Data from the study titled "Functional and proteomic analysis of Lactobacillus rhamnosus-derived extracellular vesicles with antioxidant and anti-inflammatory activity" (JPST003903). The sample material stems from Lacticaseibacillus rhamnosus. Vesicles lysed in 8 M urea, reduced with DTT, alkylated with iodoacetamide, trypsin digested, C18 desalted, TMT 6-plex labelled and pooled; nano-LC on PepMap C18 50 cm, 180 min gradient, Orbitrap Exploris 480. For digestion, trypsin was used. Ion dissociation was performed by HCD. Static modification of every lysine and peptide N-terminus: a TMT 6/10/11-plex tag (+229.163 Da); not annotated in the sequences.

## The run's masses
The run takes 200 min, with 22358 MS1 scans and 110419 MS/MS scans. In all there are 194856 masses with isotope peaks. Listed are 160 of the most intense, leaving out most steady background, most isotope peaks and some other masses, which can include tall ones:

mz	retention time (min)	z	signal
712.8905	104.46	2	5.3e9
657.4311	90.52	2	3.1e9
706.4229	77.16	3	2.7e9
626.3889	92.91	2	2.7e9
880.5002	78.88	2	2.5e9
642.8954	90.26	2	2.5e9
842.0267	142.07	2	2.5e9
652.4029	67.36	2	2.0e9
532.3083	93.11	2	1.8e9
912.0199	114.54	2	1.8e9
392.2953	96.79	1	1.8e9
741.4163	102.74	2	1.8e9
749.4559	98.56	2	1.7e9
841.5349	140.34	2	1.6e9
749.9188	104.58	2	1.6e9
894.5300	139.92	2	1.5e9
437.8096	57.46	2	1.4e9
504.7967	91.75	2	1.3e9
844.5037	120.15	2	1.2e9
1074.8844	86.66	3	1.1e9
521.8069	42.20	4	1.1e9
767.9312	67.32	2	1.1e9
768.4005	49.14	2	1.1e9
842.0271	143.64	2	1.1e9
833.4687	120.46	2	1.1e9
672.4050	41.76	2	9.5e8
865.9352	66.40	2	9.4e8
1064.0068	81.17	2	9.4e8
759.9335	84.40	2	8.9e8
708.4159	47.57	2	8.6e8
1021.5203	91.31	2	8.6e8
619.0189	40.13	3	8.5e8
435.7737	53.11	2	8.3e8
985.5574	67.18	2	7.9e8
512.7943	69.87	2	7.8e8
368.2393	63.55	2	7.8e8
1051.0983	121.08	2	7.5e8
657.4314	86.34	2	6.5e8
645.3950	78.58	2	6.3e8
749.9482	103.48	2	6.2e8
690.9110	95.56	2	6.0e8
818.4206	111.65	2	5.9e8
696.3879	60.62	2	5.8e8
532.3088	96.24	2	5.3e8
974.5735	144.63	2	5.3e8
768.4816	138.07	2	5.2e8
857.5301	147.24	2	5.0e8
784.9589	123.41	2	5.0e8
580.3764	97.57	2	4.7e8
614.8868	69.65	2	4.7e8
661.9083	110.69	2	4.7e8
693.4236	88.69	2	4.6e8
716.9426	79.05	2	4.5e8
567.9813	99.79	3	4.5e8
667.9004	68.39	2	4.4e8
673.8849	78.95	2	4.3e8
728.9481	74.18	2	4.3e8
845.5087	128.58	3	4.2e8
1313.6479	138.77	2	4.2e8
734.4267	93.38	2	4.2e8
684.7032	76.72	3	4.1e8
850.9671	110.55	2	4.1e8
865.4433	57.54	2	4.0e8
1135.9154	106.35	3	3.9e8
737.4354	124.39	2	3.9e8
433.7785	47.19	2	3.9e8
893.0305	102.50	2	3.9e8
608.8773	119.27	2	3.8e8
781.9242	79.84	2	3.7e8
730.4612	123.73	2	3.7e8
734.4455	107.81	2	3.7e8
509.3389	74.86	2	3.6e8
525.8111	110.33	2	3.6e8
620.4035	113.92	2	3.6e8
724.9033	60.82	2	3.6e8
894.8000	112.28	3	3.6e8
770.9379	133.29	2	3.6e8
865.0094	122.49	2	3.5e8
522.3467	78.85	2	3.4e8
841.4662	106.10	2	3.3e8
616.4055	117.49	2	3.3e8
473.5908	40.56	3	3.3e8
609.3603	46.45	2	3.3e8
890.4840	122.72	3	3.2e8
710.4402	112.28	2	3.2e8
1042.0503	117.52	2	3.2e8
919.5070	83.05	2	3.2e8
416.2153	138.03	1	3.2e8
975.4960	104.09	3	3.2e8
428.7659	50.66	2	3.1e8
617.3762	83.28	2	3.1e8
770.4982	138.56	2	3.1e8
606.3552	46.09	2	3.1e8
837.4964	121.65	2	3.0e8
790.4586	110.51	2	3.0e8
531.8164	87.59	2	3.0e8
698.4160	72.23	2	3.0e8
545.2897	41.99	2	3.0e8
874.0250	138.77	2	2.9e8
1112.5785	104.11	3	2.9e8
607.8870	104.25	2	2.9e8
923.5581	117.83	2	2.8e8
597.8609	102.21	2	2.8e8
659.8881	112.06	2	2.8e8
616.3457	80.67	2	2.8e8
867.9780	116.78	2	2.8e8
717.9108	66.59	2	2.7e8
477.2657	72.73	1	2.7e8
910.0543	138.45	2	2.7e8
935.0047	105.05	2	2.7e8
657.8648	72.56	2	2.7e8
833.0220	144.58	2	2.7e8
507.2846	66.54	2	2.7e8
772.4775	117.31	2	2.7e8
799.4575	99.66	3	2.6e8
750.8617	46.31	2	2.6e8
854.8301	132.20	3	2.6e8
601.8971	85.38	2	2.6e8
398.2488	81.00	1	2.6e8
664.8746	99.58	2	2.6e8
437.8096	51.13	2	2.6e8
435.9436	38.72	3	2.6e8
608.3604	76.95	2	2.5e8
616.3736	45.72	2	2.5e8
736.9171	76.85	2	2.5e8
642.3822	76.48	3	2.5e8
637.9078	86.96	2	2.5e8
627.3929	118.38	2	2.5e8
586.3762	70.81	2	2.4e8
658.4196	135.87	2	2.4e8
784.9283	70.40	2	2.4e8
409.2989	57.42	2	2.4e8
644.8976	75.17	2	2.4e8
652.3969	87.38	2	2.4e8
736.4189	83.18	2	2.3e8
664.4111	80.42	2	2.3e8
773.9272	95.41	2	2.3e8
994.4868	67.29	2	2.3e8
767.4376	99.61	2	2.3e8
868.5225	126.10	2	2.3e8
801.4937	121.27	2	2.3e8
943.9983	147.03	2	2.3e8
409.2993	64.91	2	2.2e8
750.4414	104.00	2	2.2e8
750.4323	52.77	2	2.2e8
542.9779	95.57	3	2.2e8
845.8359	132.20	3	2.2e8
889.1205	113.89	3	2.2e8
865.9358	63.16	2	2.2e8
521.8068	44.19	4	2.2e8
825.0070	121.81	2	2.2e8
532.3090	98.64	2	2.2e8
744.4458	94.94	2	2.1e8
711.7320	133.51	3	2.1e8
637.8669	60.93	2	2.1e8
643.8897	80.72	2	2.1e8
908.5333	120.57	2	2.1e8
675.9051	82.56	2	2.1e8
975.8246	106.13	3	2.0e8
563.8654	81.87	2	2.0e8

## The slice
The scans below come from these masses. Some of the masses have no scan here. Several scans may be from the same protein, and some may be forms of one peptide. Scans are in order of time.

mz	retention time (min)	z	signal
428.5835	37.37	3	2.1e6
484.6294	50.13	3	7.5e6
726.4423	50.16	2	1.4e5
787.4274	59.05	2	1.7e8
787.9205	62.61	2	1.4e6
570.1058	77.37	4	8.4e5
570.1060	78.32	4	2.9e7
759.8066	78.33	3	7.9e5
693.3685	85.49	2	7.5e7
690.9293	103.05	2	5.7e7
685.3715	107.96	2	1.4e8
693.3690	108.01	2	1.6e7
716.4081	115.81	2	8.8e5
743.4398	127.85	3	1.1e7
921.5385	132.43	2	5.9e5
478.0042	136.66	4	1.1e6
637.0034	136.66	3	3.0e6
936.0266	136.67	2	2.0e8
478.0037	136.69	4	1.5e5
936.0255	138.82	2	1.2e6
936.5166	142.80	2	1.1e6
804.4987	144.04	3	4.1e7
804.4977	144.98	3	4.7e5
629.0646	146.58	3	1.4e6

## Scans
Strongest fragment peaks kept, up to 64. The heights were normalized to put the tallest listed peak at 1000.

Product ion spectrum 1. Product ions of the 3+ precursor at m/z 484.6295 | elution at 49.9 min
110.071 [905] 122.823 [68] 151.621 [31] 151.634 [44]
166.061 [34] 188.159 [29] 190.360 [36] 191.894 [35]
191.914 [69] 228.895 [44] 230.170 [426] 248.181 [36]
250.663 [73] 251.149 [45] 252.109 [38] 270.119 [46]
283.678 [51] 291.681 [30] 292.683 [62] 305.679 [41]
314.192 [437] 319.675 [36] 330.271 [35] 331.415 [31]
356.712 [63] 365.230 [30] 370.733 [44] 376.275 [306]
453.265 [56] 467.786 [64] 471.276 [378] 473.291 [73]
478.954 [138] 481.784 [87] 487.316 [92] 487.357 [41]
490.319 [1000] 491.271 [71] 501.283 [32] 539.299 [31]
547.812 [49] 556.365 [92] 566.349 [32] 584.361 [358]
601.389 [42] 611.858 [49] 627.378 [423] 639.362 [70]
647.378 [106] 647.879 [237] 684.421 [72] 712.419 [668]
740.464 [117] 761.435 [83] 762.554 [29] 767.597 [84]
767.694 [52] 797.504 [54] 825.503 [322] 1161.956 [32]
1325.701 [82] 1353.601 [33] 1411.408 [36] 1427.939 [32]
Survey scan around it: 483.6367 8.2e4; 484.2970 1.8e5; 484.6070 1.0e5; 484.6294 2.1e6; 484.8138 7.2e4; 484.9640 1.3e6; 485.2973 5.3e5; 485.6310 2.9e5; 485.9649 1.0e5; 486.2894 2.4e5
Leading candidate: PGSIQLHNK (prob. 99%)
Assigned peaks:
imm(H)	110.07
tag ion	230.17
internal-LH	251.15
internal-HN	252.11
y3-17(2+)	305.68
y3(2+)	314.19
y4(2+)	370.73
y1	376.28
b3-18	453.27
b3	471.28
y2-17	473.29
prec-17(3+)	478.95
b7(2+)	481.78
y2	490.32
a4	556.37
b4-18	566.35
b4	584.36
y3	627.38
a5	684.42
b5	712.42
y4	740.46
a6	797.50
b6	825.50

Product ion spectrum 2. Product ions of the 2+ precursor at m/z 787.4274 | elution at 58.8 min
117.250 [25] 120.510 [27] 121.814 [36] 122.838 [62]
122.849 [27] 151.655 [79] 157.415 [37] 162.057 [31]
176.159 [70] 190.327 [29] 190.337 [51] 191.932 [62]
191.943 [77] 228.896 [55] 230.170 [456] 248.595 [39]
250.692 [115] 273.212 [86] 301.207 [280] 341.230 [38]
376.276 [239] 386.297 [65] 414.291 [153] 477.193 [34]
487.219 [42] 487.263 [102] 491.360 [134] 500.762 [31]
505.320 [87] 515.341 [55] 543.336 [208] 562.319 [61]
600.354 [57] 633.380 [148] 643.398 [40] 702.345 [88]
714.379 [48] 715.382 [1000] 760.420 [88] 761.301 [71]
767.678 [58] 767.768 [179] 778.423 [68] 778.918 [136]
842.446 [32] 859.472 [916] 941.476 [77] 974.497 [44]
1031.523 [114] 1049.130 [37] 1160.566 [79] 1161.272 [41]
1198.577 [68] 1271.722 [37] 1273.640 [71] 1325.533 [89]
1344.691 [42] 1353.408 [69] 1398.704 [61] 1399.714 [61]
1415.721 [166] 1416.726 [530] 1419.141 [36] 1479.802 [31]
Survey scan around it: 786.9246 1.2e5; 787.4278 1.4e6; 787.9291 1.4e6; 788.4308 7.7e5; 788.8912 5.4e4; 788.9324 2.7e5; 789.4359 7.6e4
Leading candidate: ALEGDPEQEK (prob. 99%)
Assigned peaks:
tag ion	230.17
a1	273.21
b1	301.21
y1	376.28
a2	386.30
b2	414.29
y2	505.32
a3	515.34
b3	543.34
b4	600.35
y3	633.38
b5	715.38
prec-18(2+)	778.42
prec-17(2+)	778.92
y5-17	842.45
y5	859.47
b7	941.48
y6	974.50
y7	1031.52
y8	1160.57
b9	1198.58
y9	1273.64

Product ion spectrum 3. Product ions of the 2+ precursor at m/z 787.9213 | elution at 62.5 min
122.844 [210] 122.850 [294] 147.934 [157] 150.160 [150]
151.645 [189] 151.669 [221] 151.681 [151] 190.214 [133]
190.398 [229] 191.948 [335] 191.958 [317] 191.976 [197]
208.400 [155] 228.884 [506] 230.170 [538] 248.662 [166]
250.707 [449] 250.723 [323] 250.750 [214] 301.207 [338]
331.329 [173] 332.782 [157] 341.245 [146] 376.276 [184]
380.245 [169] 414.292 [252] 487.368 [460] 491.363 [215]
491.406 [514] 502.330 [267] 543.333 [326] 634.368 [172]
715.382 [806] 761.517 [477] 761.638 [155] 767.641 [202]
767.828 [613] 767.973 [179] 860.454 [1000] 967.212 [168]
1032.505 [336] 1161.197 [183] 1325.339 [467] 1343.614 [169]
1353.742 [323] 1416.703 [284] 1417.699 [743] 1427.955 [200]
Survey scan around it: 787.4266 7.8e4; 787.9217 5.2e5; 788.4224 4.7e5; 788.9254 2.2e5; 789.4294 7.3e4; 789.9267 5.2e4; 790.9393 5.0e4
Compared with scan 2, the neutral mass is about 0.99 Da heavier. The peaks in common include that scan's b1, b2, b3, b5 and y1. Moved by the same mass: that scan's y5 to 860.45, y7 to 1032.51.
Leading candidate: ALEGDPEQ(+0.98)EK (prob. 95%)
Assigned peaks:
tag ion	230.17
b1	301.21
y1	376.28
b2	414.29
b3	543.33
b5	715.38
y5	860.45
y7	1032.51

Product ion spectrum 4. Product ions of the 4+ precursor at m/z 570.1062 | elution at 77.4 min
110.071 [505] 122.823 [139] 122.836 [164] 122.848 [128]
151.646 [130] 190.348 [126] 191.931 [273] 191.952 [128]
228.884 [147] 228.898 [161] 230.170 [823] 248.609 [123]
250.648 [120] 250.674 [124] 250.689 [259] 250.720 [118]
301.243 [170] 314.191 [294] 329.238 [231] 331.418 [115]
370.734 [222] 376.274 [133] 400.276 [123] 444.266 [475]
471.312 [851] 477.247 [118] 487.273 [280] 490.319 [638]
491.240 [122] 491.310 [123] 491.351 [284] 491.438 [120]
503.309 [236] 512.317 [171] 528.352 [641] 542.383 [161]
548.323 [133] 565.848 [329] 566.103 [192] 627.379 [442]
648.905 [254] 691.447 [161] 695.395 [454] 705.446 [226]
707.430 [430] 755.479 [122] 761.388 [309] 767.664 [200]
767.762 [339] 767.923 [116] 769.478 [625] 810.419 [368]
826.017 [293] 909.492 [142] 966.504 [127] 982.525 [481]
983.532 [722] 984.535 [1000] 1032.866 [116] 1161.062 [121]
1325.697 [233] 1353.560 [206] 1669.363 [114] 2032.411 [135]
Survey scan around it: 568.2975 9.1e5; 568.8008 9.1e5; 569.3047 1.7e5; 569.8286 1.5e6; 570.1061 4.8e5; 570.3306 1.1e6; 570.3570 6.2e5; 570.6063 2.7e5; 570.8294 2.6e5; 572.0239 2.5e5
Relative to scan 1, this peptide measures about 825.53 Da heavier. Recurring here: that scan's y1, y2, y3, y3(2+) and y4(2+).
Leading candidate: GQVLAKPGSIQLHNK (prob. 99%)
Assigned peaks:
imm(H)	110.07
tag ion	230.17
y3(2+)	314.19
y4(2+)	370.73
y1	376.27
y2	490.32
y6(2+)	491.31
b6(2+)	528.35
internal-LAK	542.38
prec-17(4+)	565.85
prec-17(4+) M+1	566.10
y3	627.38
b9(2+)	648.91
b10(2+)	705.45
b11(2+)	769.48
b12(2+)	826.02

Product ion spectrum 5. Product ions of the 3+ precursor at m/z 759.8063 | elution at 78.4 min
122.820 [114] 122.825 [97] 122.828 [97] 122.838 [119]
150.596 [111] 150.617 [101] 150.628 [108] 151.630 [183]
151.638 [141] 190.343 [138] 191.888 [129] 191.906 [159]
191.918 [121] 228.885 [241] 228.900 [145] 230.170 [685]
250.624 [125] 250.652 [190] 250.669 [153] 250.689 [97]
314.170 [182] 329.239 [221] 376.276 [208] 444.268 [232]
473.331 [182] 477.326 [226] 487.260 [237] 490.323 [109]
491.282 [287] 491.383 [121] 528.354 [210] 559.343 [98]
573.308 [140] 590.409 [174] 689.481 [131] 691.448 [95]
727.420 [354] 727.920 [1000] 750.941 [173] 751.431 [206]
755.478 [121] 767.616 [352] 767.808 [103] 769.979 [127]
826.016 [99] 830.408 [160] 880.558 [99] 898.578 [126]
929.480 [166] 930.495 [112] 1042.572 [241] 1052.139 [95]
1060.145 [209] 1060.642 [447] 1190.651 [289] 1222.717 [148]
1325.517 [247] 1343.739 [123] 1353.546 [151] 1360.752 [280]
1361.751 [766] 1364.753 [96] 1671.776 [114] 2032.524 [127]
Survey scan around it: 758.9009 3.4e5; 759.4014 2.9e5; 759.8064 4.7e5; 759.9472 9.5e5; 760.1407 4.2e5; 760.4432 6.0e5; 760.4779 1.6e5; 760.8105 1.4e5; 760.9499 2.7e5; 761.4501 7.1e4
The same neutral mass as scan 4, in a different charge state. The peaks in common include that scan's b6(2+), b12(2+), y1 and y2.
Leading candidate: GQVLAKPGSIQLHNK (prob. 90%)
Assigned peaks:
tag ion	230.17
y1	376.28
y2	490.32
b6(2+)	528.35
b12(2+)	826.02
y9	1222.72
Looks chimeric with: VDEQEVITK (2+), giving b2 444.27, y2 477.33, b3 573.31, y3 590.41, y4 689.48, b5 830.41, b6 929.48, y8 1190.65

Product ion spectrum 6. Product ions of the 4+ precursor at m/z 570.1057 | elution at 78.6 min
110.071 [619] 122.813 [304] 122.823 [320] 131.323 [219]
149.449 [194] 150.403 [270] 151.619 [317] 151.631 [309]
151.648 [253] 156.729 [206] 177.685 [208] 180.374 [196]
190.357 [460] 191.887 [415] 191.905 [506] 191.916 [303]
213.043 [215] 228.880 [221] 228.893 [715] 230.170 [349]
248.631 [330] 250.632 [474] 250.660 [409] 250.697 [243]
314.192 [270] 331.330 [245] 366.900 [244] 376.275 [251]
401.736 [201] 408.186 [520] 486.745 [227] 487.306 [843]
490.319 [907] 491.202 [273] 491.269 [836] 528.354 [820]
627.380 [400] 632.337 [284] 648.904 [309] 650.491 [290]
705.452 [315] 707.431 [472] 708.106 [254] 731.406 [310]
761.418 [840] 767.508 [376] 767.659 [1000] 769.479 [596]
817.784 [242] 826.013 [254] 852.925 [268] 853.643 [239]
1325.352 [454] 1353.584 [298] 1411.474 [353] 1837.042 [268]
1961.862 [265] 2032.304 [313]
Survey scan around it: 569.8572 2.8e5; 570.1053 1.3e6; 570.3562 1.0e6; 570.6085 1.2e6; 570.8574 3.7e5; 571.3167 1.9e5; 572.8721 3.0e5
Same precursor as scan 4. Shared peaks include that scan's b9(2+), b10(2+), b11(2+), b12(2+), y1, y2, y3 and y3(2+).
Leading candidate: GQVLAKPGSIQLHNK (prob. 99%)
Assigned peaks:
imm(H)	110.07
tag ion	230.17
y3(2+)	314.19
y1	376.28
y2	490.32
b6(2+)	528.35
y3	627.38
b9(2+)	648.90
b10(2+)	705.45
b11(2+)	769.48
b12(2+)	826.01

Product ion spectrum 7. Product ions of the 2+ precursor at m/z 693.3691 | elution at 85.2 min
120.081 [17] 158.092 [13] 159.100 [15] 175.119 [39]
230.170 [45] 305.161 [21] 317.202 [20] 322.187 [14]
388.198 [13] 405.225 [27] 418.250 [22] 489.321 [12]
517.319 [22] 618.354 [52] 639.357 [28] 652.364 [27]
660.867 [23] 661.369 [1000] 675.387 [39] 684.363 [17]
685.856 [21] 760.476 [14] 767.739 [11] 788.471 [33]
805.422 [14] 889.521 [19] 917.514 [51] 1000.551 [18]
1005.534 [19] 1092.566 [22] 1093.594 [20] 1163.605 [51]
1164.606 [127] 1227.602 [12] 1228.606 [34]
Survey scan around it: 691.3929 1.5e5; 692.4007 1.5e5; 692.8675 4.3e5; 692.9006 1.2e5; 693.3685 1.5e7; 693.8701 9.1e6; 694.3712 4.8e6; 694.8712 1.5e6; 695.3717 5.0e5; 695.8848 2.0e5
Leading candidate: STVTGLEM(+15.99)FR (prob. 99%)
Assigned peaks:
imm(F)	120.08
y1-17	158.09
y1	175.12
tag ion	230.17
y2-17	305.16
b1	317.20
y2	322.19
y3-64	405.23
b2	418.25
a3	489.32
b3	517.32
prec-64(2+)	661.37
b5	675.39
prec-18(2+)	684.36
a6	760.48
b6	788.47
y7-64	805.42
a7	889.52
b7	917.51
b8-64	1000.55
y9-64	1005.53

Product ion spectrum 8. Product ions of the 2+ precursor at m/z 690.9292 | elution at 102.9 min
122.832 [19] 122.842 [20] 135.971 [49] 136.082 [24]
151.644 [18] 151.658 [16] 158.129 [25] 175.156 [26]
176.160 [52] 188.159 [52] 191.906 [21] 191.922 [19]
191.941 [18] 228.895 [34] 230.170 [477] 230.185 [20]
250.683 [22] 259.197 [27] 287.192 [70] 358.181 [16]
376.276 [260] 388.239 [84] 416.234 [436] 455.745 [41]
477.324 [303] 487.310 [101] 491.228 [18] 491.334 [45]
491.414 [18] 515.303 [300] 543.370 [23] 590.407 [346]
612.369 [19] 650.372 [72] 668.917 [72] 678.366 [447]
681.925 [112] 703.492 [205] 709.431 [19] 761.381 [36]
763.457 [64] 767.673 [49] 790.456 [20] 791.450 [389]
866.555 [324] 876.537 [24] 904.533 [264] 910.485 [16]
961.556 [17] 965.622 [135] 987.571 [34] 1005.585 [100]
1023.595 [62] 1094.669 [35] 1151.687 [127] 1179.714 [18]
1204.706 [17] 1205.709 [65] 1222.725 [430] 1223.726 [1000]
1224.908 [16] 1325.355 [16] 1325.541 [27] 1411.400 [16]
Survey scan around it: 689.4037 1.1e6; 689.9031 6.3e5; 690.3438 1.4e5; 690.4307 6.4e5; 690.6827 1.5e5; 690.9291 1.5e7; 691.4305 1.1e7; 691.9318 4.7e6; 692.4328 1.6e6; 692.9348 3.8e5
Leading candidate: GEVYILTK (prob. 99%)
Assigned peaks:
tag ion	230.17
a1	259.20
b1	287.19
y1	376.28
a2	388.24
b2	416.23
y2	477.32
a3	487.31
b3	515.30
y3	590.41
a4	650.37
b4	678.37
prec-18(2+)	681.93
y4	703.49
a5	763.46
b5	791.45
y5	866.56
a6	876.54
b6	904.53
y6	965.62
b7-18	987.57
b7	1005.59
y7	1094.67

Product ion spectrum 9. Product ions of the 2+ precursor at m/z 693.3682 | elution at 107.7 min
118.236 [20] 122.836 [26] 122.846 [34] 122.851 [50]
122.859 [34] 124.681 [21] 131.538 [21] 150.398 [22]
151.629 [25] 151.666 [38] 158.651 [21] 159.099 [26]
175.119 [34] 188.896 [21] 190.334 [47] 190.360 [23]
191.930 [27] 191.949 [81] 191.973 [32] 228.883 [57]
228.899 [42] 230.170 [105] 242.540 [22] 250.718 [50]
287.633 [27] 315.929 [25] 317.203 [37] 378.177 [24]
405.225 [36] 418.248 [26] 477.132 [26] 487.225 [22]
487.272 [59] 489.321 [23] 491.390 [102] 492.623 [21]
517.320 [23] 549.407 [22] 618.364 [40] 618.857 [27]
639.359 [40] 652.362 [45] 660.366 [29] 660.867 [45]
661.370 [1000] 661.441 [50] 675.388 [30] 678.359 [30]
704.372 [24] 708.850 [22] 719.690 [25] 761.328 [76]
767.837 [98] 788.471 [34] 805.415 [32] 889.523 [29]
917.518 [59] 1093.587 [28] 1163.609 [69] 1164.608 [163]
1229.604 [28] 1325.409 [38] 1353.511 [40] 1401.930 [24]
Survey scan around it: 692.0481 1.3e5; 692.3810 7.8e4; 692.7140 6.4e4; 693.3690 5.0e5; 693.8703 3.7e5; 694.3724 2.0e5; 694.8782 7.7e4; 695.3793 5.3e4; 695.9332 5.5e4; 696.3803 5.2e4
The same precursor as scan 7, but 22 min later. Recurring here: that scan's b1, b2, b3, b5, b6, b7 and y1.
Leading candidate: STVTGLEM(+15.99)FR (prob. 90%)
Assigned peaks:
y1	175.12
tag ion	230.17
b1	317.20
y3-64	405.23
b2	418.25
a3	489.32
b3	517.32
b4	618.36
prec-64(2+)	661.37
b5	675.39
y6-64	704.37
b6	788.47
a7	889.52
b7	917.52

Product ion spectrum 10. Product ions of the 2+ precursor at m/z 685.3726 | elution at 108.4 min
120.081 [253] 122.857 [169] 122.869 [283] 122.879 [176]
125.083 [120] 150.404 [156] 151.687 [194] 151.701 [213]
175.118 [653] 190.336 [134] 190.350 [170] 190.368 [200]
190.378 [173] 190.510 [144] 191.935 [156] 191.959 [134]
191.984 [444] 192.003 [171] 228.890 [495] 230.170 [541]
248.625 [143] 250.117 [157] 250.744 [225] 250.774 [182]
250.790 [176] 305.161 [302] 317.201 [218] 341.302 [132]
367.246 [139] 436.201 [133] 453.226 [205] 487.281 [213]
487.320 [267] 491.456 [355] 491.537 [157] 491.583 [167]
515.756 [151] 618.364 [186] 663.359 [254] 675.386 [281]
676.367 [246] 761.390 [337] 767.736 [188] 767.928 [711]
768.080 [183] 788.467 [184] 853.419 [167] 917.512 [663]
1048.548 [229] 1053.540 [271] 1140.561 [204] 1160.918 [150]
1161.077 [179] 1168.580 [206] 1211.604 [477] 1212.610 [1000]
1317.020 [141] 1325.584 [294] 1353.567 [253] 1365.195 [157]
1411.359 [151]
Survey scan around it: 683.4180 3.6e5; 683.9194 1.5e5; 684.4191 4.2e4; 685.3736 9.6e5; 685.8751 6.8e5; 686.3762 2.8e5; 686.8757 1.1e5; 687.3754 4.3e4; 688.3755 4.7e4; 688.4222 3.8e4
Against scan 9, the neutral mass is about 15.99 Da lighter. Shared peaks include scan 9's b1, b4, b5, b6, b7 and y1.
Leading candidate: STVTGLEMFR (prob. 99%)
Assigned peaks:
imm(F)	120.08
y1	175.12
tag ion	230.17
y2-17	305.16
b1	317.20
y3-17	436.20
y3	453.23
b4	618.36
b5	675.39
prec-18(2+)	676.37
b6	788.47
y7	853.42
b7	917.51
b8	1048.55
y9	1053.54

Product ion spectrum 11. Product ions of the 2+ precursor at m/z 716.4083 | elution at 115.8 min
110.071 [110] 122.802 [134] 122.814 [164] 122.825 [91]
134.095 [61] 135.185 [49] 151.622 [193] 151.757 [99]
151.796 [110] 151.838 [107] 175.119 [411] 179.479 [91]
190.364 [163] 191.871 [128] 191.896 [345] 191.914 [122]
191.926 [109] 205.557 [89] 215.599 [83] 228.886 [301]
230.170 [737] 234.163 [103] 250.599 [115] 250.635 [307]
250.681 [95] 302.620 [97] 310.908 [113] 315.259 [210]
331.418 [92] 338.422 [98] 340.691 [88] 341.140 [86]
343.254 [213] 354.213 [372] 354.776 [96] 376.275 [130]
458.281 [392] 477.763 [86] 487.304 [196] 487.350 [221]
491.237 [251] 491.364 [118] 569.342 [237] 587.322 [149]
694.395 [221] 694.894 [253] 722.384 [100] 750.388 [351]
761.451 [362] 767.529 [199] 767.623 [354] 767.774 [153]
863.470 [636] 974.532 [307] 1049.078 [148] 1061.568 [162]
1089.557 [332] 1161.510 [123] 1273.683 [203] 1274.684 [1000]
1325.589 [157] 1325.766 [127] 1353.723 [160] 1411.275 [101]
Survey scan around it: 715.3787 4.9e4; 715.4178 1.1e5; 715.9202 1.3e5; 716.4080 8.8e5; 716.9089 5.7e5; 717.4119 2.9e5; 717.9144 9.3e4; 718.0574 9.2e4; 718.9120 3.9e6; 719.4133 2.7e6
Leading candidate: IDEYIPTPVR (prob. 99%)
Assigned peaks:
y1	175.12
tag ion	230.17
a1	315.26
b1	343.25
y3-17	354.21
b2	458.28
y5	569.34
b3	587.32
b4	750.39
b5	863.47
y8	974.53
b7	1061.57
y9	1089.56

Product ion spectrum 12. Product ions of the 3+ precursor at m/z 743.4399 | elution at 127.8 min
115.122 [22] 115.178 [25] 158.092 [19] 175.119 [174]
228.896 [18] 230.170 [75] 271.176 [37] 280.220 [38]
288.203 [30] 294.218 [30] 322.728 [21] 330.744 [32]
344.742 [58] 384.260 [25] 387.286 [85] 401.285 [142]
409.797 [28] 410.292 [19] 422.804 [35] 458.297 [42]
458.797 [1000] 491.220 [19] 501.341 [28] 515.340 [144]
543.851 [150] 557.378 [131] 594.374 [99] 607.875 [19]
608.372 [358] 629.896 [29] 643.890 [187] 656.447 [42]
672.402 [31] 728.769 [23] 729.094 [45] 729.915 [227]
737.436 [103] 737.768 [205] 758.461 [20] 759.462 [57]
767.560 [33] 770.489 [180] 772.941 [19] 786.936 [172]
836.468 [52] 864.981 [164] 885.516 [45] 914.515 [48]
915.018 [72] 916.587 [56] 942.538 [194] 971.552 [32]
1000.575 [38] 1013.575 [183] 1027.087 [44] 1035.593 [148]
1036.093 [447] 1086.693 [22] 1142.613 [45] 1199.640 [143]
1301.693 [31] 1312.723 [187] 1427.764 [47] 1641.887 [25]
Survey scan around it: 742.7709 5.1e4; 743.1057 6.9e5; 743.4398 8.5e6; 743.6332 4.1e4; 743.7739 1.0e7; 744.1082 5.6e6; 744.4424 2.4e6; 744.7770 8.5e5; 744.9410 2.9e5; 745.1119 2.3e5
Leading candidate: KTLDLGEAGDNVGVLLR (prob. 99%)
Assigned peaks:
y1-17	158.09
y1	175.12
tag ion	230.17
y2-17	271.18
y2	288.20
b1(2+)	294.22
b2(2+)	344.74
y3-17	384.26
y3	401.29
b4(2+)	458.80
b5(2+)	515.34
b6(2+)	543.85
y5	557.38
b7(2+)	608.37
b8(2+)	643.89
y6	656.45
b9(2+)	672.40
b10(2+)	729.92
prec-18(3+)	737.44
prec-17(3+)	737.77
y7	770.49
b11(2+)	786.94
b12(2+)	836.47
b13(2+)	864.98
y8	885.52
b14(2+)	914.52
b14(2+) M+1	915.02
b4	916.59
y9	942.54
y10	1013.58
b6	1086.69
y11	1142.61
y12	1199.64
y13	1312.72
y16	1641.89

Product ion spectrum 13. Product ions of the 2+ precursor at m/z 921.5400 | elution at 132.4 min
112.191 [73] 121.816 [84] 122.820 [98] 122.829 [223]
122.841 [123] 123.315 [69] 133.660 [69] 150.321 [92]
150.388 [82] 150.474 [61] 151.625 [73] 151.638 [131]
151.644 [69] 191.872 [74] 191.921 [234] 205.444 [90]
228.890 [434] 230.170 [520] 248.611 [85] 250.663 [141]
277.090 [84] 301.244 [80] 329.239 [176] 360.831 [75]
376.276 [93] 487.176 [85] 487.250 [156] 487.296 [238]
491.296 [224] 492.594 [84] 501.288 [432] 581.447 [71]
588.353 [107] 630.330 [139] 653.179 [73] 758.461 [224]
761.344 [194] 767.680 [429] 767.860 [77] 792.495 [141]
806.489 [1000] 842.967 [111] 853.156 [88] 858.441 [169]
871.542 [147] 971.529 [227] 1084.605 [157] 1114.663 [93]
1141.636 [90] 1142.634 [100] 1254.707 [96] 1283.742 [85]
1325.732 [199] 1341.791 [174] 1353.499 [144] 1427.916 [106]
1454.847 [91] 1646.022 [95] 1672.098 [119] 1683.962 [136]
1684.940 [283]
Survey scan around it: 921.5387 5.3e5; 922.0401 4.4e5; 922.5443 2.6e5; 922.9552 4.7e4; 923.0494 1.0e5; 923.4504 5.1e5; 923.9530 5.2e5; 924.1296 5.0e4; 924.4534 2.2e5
Leading candidate: VGDEVEIIGLKPD (prob. 99%)
Assigned peaks:
tag ion	230.17
a1	301.24
b1	329.24
b3	501.29
y3	588.35
b4	630.33
y5	758.46
b11(2+)	806.49
b6	858.44
y6	871.54
b7	971.53
b8	1084.61
b9	1141.64
b9 M+1	1142.63
b10	1254.71
y10	1341.79

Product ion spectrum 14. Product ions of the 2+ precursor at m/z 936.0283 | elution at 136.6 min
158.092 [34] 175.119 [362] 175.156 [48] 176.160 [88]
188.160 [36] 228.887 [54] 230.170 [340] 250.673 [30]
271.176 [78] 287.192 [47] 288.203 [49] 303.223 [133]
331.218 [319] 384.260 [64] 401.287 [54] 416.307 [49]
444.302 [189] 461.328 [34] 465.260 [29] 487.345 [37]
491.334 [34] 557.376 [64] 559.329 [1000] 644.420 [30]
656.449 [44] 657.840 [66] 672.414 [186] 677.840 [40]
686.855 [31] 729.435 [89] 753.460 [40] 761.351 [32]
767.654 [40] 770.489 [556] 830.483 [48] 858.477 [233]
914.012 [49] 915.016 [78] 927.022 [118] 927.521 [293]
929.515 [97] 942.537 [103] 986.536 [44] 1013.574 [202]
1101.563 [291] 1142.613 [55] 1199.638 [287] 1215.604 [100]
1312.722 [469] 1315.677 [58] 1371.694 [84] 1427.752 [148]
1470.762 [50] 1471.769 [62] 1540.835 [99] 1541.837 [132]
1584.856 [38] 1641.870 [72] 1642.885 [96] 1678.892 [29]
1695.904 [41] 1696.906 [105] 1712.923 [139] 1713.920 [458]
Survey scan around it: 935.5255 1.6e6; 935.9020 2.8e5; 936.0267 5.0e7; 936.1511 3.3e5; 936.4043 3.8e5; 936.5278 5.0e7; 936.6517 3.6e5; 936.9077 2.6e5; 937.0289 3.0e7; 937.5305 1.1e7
Compared with scan 12, this peptide measures about 357.26 Da lighter. The peaks in common include scan 12's y5, y6, y7, y9, y10, y11, y12 and y13. Moved by the same mass: scan 12's b4 to 559.33 (b3 here), b6 to 729.44 (b5 here).
Leading candidate: TLDLGEAGDNVGVLLR (prob. 99%)
Assigned peaks:
y1-17	158.09
y1	175.12
tag ion	230.17
y2-17	271.18
y2	288.20
a1	303.22
b1	331.22
y3-17	384.26
y3	401.29
a2	416.31
b2	444.30
y5	557.38
b3	559.33
a4	644.42
y6	656.45
b4	672.41
b5	729.44
y7-17	753.46
y7	770.49
a6	830.48
b6	858.48
prec-18(2+)	927.02
prec-17(2+)	927.52
b7	929.52
y9	942.54
b8	986.54
y10	1013.57
b9	1101.56
y11	1142.61
y12	1199.64
b10	1215.60
y13	1312.72
b12	1371.69
y14	1427.75
b13	1470.76
b13 M+1	1471.77
y15	1540.84
y15 M+1	1541.84

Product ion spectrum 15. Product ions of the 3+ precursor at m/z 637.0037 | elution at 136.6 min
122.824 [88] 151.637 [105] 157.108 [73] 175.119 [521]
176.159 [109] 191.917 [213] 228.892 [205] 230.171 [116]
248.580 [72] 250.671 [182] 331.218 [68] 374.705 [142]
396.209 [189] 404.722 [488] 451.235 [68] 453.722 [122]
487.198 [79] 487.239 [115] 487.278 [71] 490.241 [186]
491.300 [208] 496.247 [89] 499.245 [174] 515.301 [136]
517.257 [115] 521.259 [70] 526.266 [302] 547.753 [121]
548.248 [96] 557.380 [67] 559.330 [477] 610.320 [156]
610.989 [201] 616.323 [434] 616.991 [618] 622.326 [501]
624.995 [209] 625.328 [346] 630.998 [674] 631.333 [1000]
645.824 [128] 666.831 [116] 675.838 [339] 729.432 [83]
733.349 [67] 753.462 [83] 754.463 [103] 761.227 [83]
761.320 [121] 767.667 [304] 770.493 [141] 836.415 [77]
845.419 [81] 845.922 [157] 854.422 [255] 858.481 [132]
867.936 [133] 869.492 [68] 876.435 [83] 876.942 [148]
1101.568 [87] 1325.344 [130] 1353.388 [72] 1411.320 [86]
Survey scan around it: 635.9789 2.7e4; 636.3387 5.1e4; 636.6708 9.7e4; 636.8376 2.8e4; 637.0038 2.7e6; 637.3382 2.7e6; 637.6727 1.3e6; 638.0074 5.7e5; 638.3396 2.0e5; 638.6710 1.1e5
Compared with scan 14, the neutral mass is about 37.95 Da heavier. Shared peaks include scan 14's b1, b3, b5, b6, y1, y5 and y7.
Leading candidate: TLDLGEAGDNVGVLLR plus a calcium ion in place of two protons (+37.947 Da), site not determined (prob. 90%)
Assigned peaks:
y1-18	157.11
y1	175.12
tag ion	230.17
b1	331.22
y8-17(2+)	453.72
y10-18(2+)	517.26
y10(2+)	526.27
y5	557.38
b3	559.33
prec-18(3+)	631.00
prec-17(3+)	631.33
y13-18(2+)	666.83
y13(2+)	675.84
b5	729.43
y14(2+)	733.35
y7-17	753.46
y7	770.49
b6	858.48

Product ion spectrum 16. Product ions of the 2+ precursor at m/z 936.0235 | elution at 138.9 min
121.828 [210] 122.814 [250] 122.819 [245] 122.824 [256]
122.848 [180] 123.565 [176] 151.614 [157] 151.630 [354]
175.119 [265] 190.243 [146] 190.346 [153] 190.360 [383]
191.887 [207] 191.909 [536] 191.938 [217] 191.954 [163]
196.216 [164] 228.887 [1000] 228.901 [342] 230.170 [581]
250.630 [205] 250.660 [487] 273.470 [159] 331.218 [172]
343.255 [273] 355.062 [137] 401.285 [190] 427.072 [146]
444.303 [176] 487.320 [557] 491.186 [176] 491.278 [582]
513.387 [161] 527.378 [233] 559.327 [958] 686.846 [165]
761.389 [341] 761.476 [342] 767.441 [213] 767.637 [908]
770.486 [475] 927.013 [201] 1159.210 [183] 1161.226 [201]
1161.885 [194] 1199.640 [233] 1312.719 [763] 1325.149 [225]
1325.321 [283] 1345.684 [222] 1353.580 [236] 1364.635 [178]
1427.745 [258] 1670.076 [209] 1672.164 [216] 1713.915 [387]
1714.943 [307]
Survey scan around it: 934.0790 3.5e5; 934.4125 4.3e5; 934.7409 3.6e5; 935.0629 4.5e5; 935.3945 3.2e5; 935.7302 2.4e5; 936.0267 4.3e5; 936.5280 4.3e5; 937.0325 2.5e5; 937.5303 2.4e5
The same precursor as scan 14, but 2 min later. The peaks in common include that scan's b2, b3, y1, y3, y7, y12, y13 and y14.
Leading candidate: TLDLGEAGDNVGVLLR (prob. 90%)
Assigned peaks:
y1	175.12
tag ion	230.17
b1	331.22
y3	401.29
b2	444.30
b3	559.33
y7	770.49
prec-18(2+)	927.01
y12	1199.64
y13	1312.72
y14	1427.75

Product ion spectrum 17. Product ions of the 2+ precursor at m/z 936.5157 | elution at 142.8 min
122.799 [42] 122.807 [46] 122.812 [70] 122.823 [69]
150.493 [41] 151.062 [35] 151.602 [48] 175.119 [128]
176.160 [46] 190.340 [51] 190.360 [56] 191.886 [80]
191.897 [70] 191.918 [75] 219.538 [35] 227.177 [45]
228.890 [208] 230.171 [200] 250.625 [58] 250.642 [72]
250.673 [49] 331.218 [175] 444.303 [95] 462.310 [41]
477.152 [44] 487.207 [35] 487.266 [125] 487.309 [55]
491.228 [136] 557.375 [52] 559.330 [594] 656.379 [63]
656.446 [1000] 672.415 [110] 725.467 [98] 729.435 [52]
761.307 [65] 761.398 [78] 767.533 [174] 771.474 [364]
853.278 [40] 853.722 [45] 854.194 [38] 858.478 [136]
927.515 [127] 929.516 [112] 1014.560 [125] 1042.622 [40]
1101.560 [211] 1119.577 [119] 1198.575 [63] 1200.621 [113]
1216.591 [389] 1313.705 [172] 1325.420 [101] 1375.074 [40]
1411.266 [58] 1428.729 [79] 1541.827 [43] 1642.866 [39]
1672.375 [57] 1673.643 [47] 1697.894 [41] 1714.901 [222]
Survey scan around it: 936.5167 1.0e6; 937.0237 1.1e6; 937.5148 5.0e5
Relative to scan 14, the neutral mass is about 0.97 Da heavier. Recurring here: that scan's b4, b5, b6, b7, b9, y1, y5 and y6. Shifted by that mass: that scan's b10 to 1216.59, y7 to 771.47, y10 to 1014.56, y12 to 1200.62, y13 to 1313.71.
Leading candidate: TLDLGEAGDN(+0.98)VGVLLR (prob. 99%)
Assigned peaks:
y1	175.12
internal-LL	227.18
tag ion	230.17
b1	331.22
b2	444.30
y5	557.38
b3	559.33
y6	656.45
b4	672.42
b5	729.44
y7	771.47
b6	858.48
prec-18(2+)	927.52
b7	929.52
y10	1014.56
b9	1101.56
b10-18	1198.58
y12	1200.62
b10	1216.59
y13	1313.71
y14	1428.73
y15	1541.83

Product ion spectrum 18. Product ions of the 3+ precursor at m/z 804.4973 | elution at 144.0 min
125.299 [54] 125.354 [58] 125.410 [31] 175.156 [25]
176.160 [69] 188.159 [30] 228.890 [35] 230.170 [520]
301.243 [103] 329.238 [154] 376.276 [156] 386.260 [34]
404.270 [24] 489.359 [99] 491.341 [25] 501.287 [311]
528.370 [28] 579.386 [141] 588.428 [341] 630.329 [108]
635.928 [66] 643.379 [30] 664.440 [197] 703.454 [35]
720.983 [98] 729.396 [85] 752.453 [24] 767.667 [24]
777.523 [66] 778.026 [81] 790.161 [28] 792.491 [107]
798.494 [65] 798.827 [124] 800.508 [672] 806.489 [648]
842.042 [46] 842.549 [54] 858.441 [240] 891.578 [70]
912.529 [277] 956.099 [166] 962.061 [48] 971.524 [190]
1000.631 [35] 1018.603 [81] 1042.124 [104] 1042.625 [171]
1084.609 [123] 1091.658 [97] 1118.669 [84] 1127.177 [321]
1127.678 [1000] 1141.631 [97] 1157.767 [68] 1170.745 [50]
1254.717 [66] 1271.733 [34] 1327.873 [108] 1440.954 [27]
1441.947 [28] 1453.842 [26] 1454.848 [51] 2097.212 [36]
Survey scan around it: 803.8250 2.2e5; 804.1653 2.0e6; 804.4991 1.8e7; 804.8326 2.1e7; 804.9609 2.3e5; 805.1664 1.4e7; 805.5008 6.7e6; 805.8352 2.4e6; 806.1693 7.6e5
Relative to scan 13, this peptide measures about 569.40 Da heavier. Recurring here: that scan's b3, b4, b6, b7, b8, b9, b10 and b11(2+). Shifted by that mass: that scan's y3 to 1157.77 (y6 here), y5 to 1327.87 (y8 here), y6 to 1440.95 (y9 here).
Leading candidate: VGDEVEIIGLKPDVLK (prob. 99%)
Assigned peaks:
tag ion	230.17
a1	301.24
b1	329.24
y1	376.28
b2	386.26
y2	489.36
b3	501.29
internal-GLK	528.37
y6(2+)	579.39
y3	588.43
b4	630.33
y7(2+)	635.93
y8(2+)	664.44
y4	703.45
y9(2+)	720.98
b5	729.40
y10(2+)	777.52
y10(2+) M+1	778.03
prec-18(3+)	798.49
prec-17(3+)	798.83
y5	800.51
b11(2+)	806.49
y11(2+)	842.04
y11(2+) M+1	842.55
b6	858.44
y12(2+)	891.58
b13(2+)	912.53
y13(2+)	956.10
b14(2+)	962.06
b7	971.52
b15(2+)	1018.60
y15(2+)	1042.12
y15(2+) M+1	1042.63
b8	1084.61
b9	1141.63
y6	1157.77
b10	1254.72
y8	1327.87
y9	1440.95
y9 M+1	1441.95

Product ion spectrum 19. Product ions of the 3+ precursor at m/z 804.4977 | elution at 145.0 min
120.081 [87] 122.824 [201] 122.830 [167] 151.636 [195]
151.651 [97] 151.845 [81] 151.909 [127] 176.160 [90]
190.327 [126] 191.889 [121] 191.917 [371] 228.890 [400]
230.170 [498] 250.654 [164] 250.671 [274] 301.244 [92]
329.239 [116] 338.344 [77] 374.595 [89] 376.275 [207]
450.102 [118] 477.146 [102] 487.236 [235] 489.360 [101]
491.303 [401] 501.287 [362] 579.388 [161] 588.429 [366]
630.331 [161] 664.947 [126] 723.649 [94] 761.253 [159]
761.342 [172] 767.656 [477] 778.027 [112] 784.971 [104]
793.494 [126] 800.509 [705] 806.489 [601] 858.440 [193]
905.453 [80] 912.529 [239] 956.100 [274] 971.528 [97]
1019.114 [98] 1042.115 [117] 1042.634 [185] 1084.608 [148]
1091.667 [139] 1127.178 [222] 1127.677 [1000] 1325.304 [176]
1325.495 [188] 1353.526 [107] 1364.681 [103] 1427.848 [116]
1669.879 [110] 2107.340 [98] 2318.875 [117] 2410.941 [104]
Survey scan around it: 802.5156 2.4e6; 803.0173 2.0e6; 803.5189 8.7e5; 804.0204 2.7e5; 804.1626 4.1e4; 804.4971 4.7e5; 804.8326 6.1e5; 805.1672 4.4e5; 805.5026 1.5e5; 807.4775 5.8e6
Same precursor as scan 18. Recurring here: that scan's b13(2+), y1, y2, y3, y5, y6(2+), y13(2+) and y15(2+).
Leading candidate: VGDEVEIIGLKPDVLK (prob. 99%)
Assigned peaks:
tag ion	230.17
a1	301.24
b1	329.24
y1	376.28
y2	489.36
b3	501.29
y6(2+)	579.39
y3	588.43
b4	630.33
y5	800.51
b11(2+)	806.49
b6	858.44
b13(2+)	912.53
y13(2+)	956.10
b7	971.53
y15(2+)	1042.12
b8	1084.61

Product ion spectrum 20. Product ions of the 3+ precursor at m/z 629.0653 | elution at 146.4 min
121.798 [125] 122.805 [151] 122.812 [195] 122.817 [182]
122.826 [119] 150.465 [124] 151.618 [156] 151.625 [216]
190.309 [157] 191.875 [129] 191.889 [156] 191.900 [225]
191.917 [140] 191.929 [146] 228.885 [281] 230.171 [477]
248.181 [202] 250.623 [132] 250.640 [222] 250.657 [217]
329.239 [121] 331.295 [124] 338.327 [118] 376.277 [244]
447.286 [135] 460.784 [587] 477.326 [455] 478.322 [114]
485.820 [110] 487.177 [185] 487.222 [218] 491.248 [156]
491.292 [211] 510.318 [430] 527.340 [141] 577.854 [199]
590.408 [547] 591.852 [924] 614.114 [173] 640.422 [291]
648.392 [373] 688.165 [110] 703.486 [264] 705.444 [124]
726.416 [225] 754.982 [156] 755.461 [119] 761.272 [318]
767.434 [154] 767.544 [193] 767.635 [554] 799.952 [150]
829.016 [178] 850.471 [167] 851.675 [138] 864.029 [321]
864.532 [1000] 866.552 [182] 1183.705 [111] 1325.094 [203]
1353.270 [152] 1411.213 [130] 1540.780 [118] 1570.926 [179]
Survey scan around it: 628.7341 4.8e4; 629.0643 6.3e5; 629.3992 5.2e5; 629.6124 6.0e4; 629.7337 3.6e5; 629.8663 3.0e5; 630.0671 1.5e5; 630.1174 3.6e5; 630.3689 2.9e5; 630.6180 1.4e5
Relative to scan 8, the neutral mass is about 504.33 Da heavier. Shared peaks include that scan's y1, y2, y3, y4 and y5.
Leading candidate: FKGEVYILTK (prob. 99%)
Assigned peaks:
tag ion	230.17
y1	376.28
b4(2+)	460.78
y2	477.33
b5(2+)	510.32
y3	590.41
b6(2+)	591.85
b7(2+)	648.39
y4	703.49
y9(2+)	754.98
b9(2+)	755.46
y5	866.55

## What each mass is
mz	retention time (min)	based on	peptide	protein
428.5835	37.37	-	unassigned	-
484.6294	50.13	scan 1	PGSIQLHNK	tuf
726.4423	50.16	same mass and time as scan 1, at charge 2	PGSIQLHNK	tuf
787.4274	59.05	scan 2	ALEGDPEQEK	tuf
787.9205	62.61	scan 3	ALEGDPEQ(+0.98)EK	tuf
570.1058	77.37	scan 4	GQVLAKPGSIQLHNK	tuf
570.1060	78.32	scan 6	GQVLAKPGSIQLHNK	tuf
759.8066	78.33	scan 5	GQVLAKPGSIQLHNK	tuf
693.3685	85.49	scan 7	STVTGLEM(+15.99)FR	tuf
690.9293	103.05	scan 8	GEVYILTK	tuf
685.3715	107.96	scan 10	STVTGLEMFR	tuf
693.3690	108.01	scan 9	STVTGLEM(+15.99)FR	tuf
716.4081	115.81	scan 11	IDEYIPTPVR	tuf
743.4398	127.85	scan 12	KTLDLGEAGDNVGVLLR	tuf
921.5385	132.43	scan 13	VGDEVEIIGLKPD	tuf
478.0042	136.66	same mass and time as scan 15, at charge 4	TLDLGEAGDNVGVLLR with a calcium ion in place of two protons (+37.947 Da) (unlocalised)	tuf
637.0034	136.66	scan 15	TLDLGEAGDNVGVLLR plus a calcium ion in place of two protons (+37.947 Da), site not determined	tuf
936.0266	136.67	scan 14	TLDLGEAGDNVGVLLR	tuf
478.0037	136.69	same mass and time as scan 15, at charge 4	TLDLGEAGDNVGVLLR with a calcium ion in place of two protons (+37.947 Da); the site is not settled	tuf
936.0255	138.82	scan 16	TLDLGEAGDNVGVLLR	tuf
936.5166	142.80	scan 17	TLDLGEAGDN(+0.98)VGVLLR	tuf
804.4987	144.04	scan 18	VGDEVEIIGLKPDVLK	tuf
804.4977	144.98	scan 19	VGDEVEIIGLKPDVLK	tuf
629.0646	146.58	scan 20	FKGEVYILTK	tuf

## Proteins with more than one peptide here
- Scans 1, 2, 3, 4, 5, 6, 7, 8, 9, 10, 11, 12, 13, 14, 15, 16, 17, 18, 19 and 20: 11 peptides of Elongation factor Tu (tuf, A0A0D6UBJ9). These scans cover residues 179-188, 197-206, 240-282 and 292-316 of its 396 residues.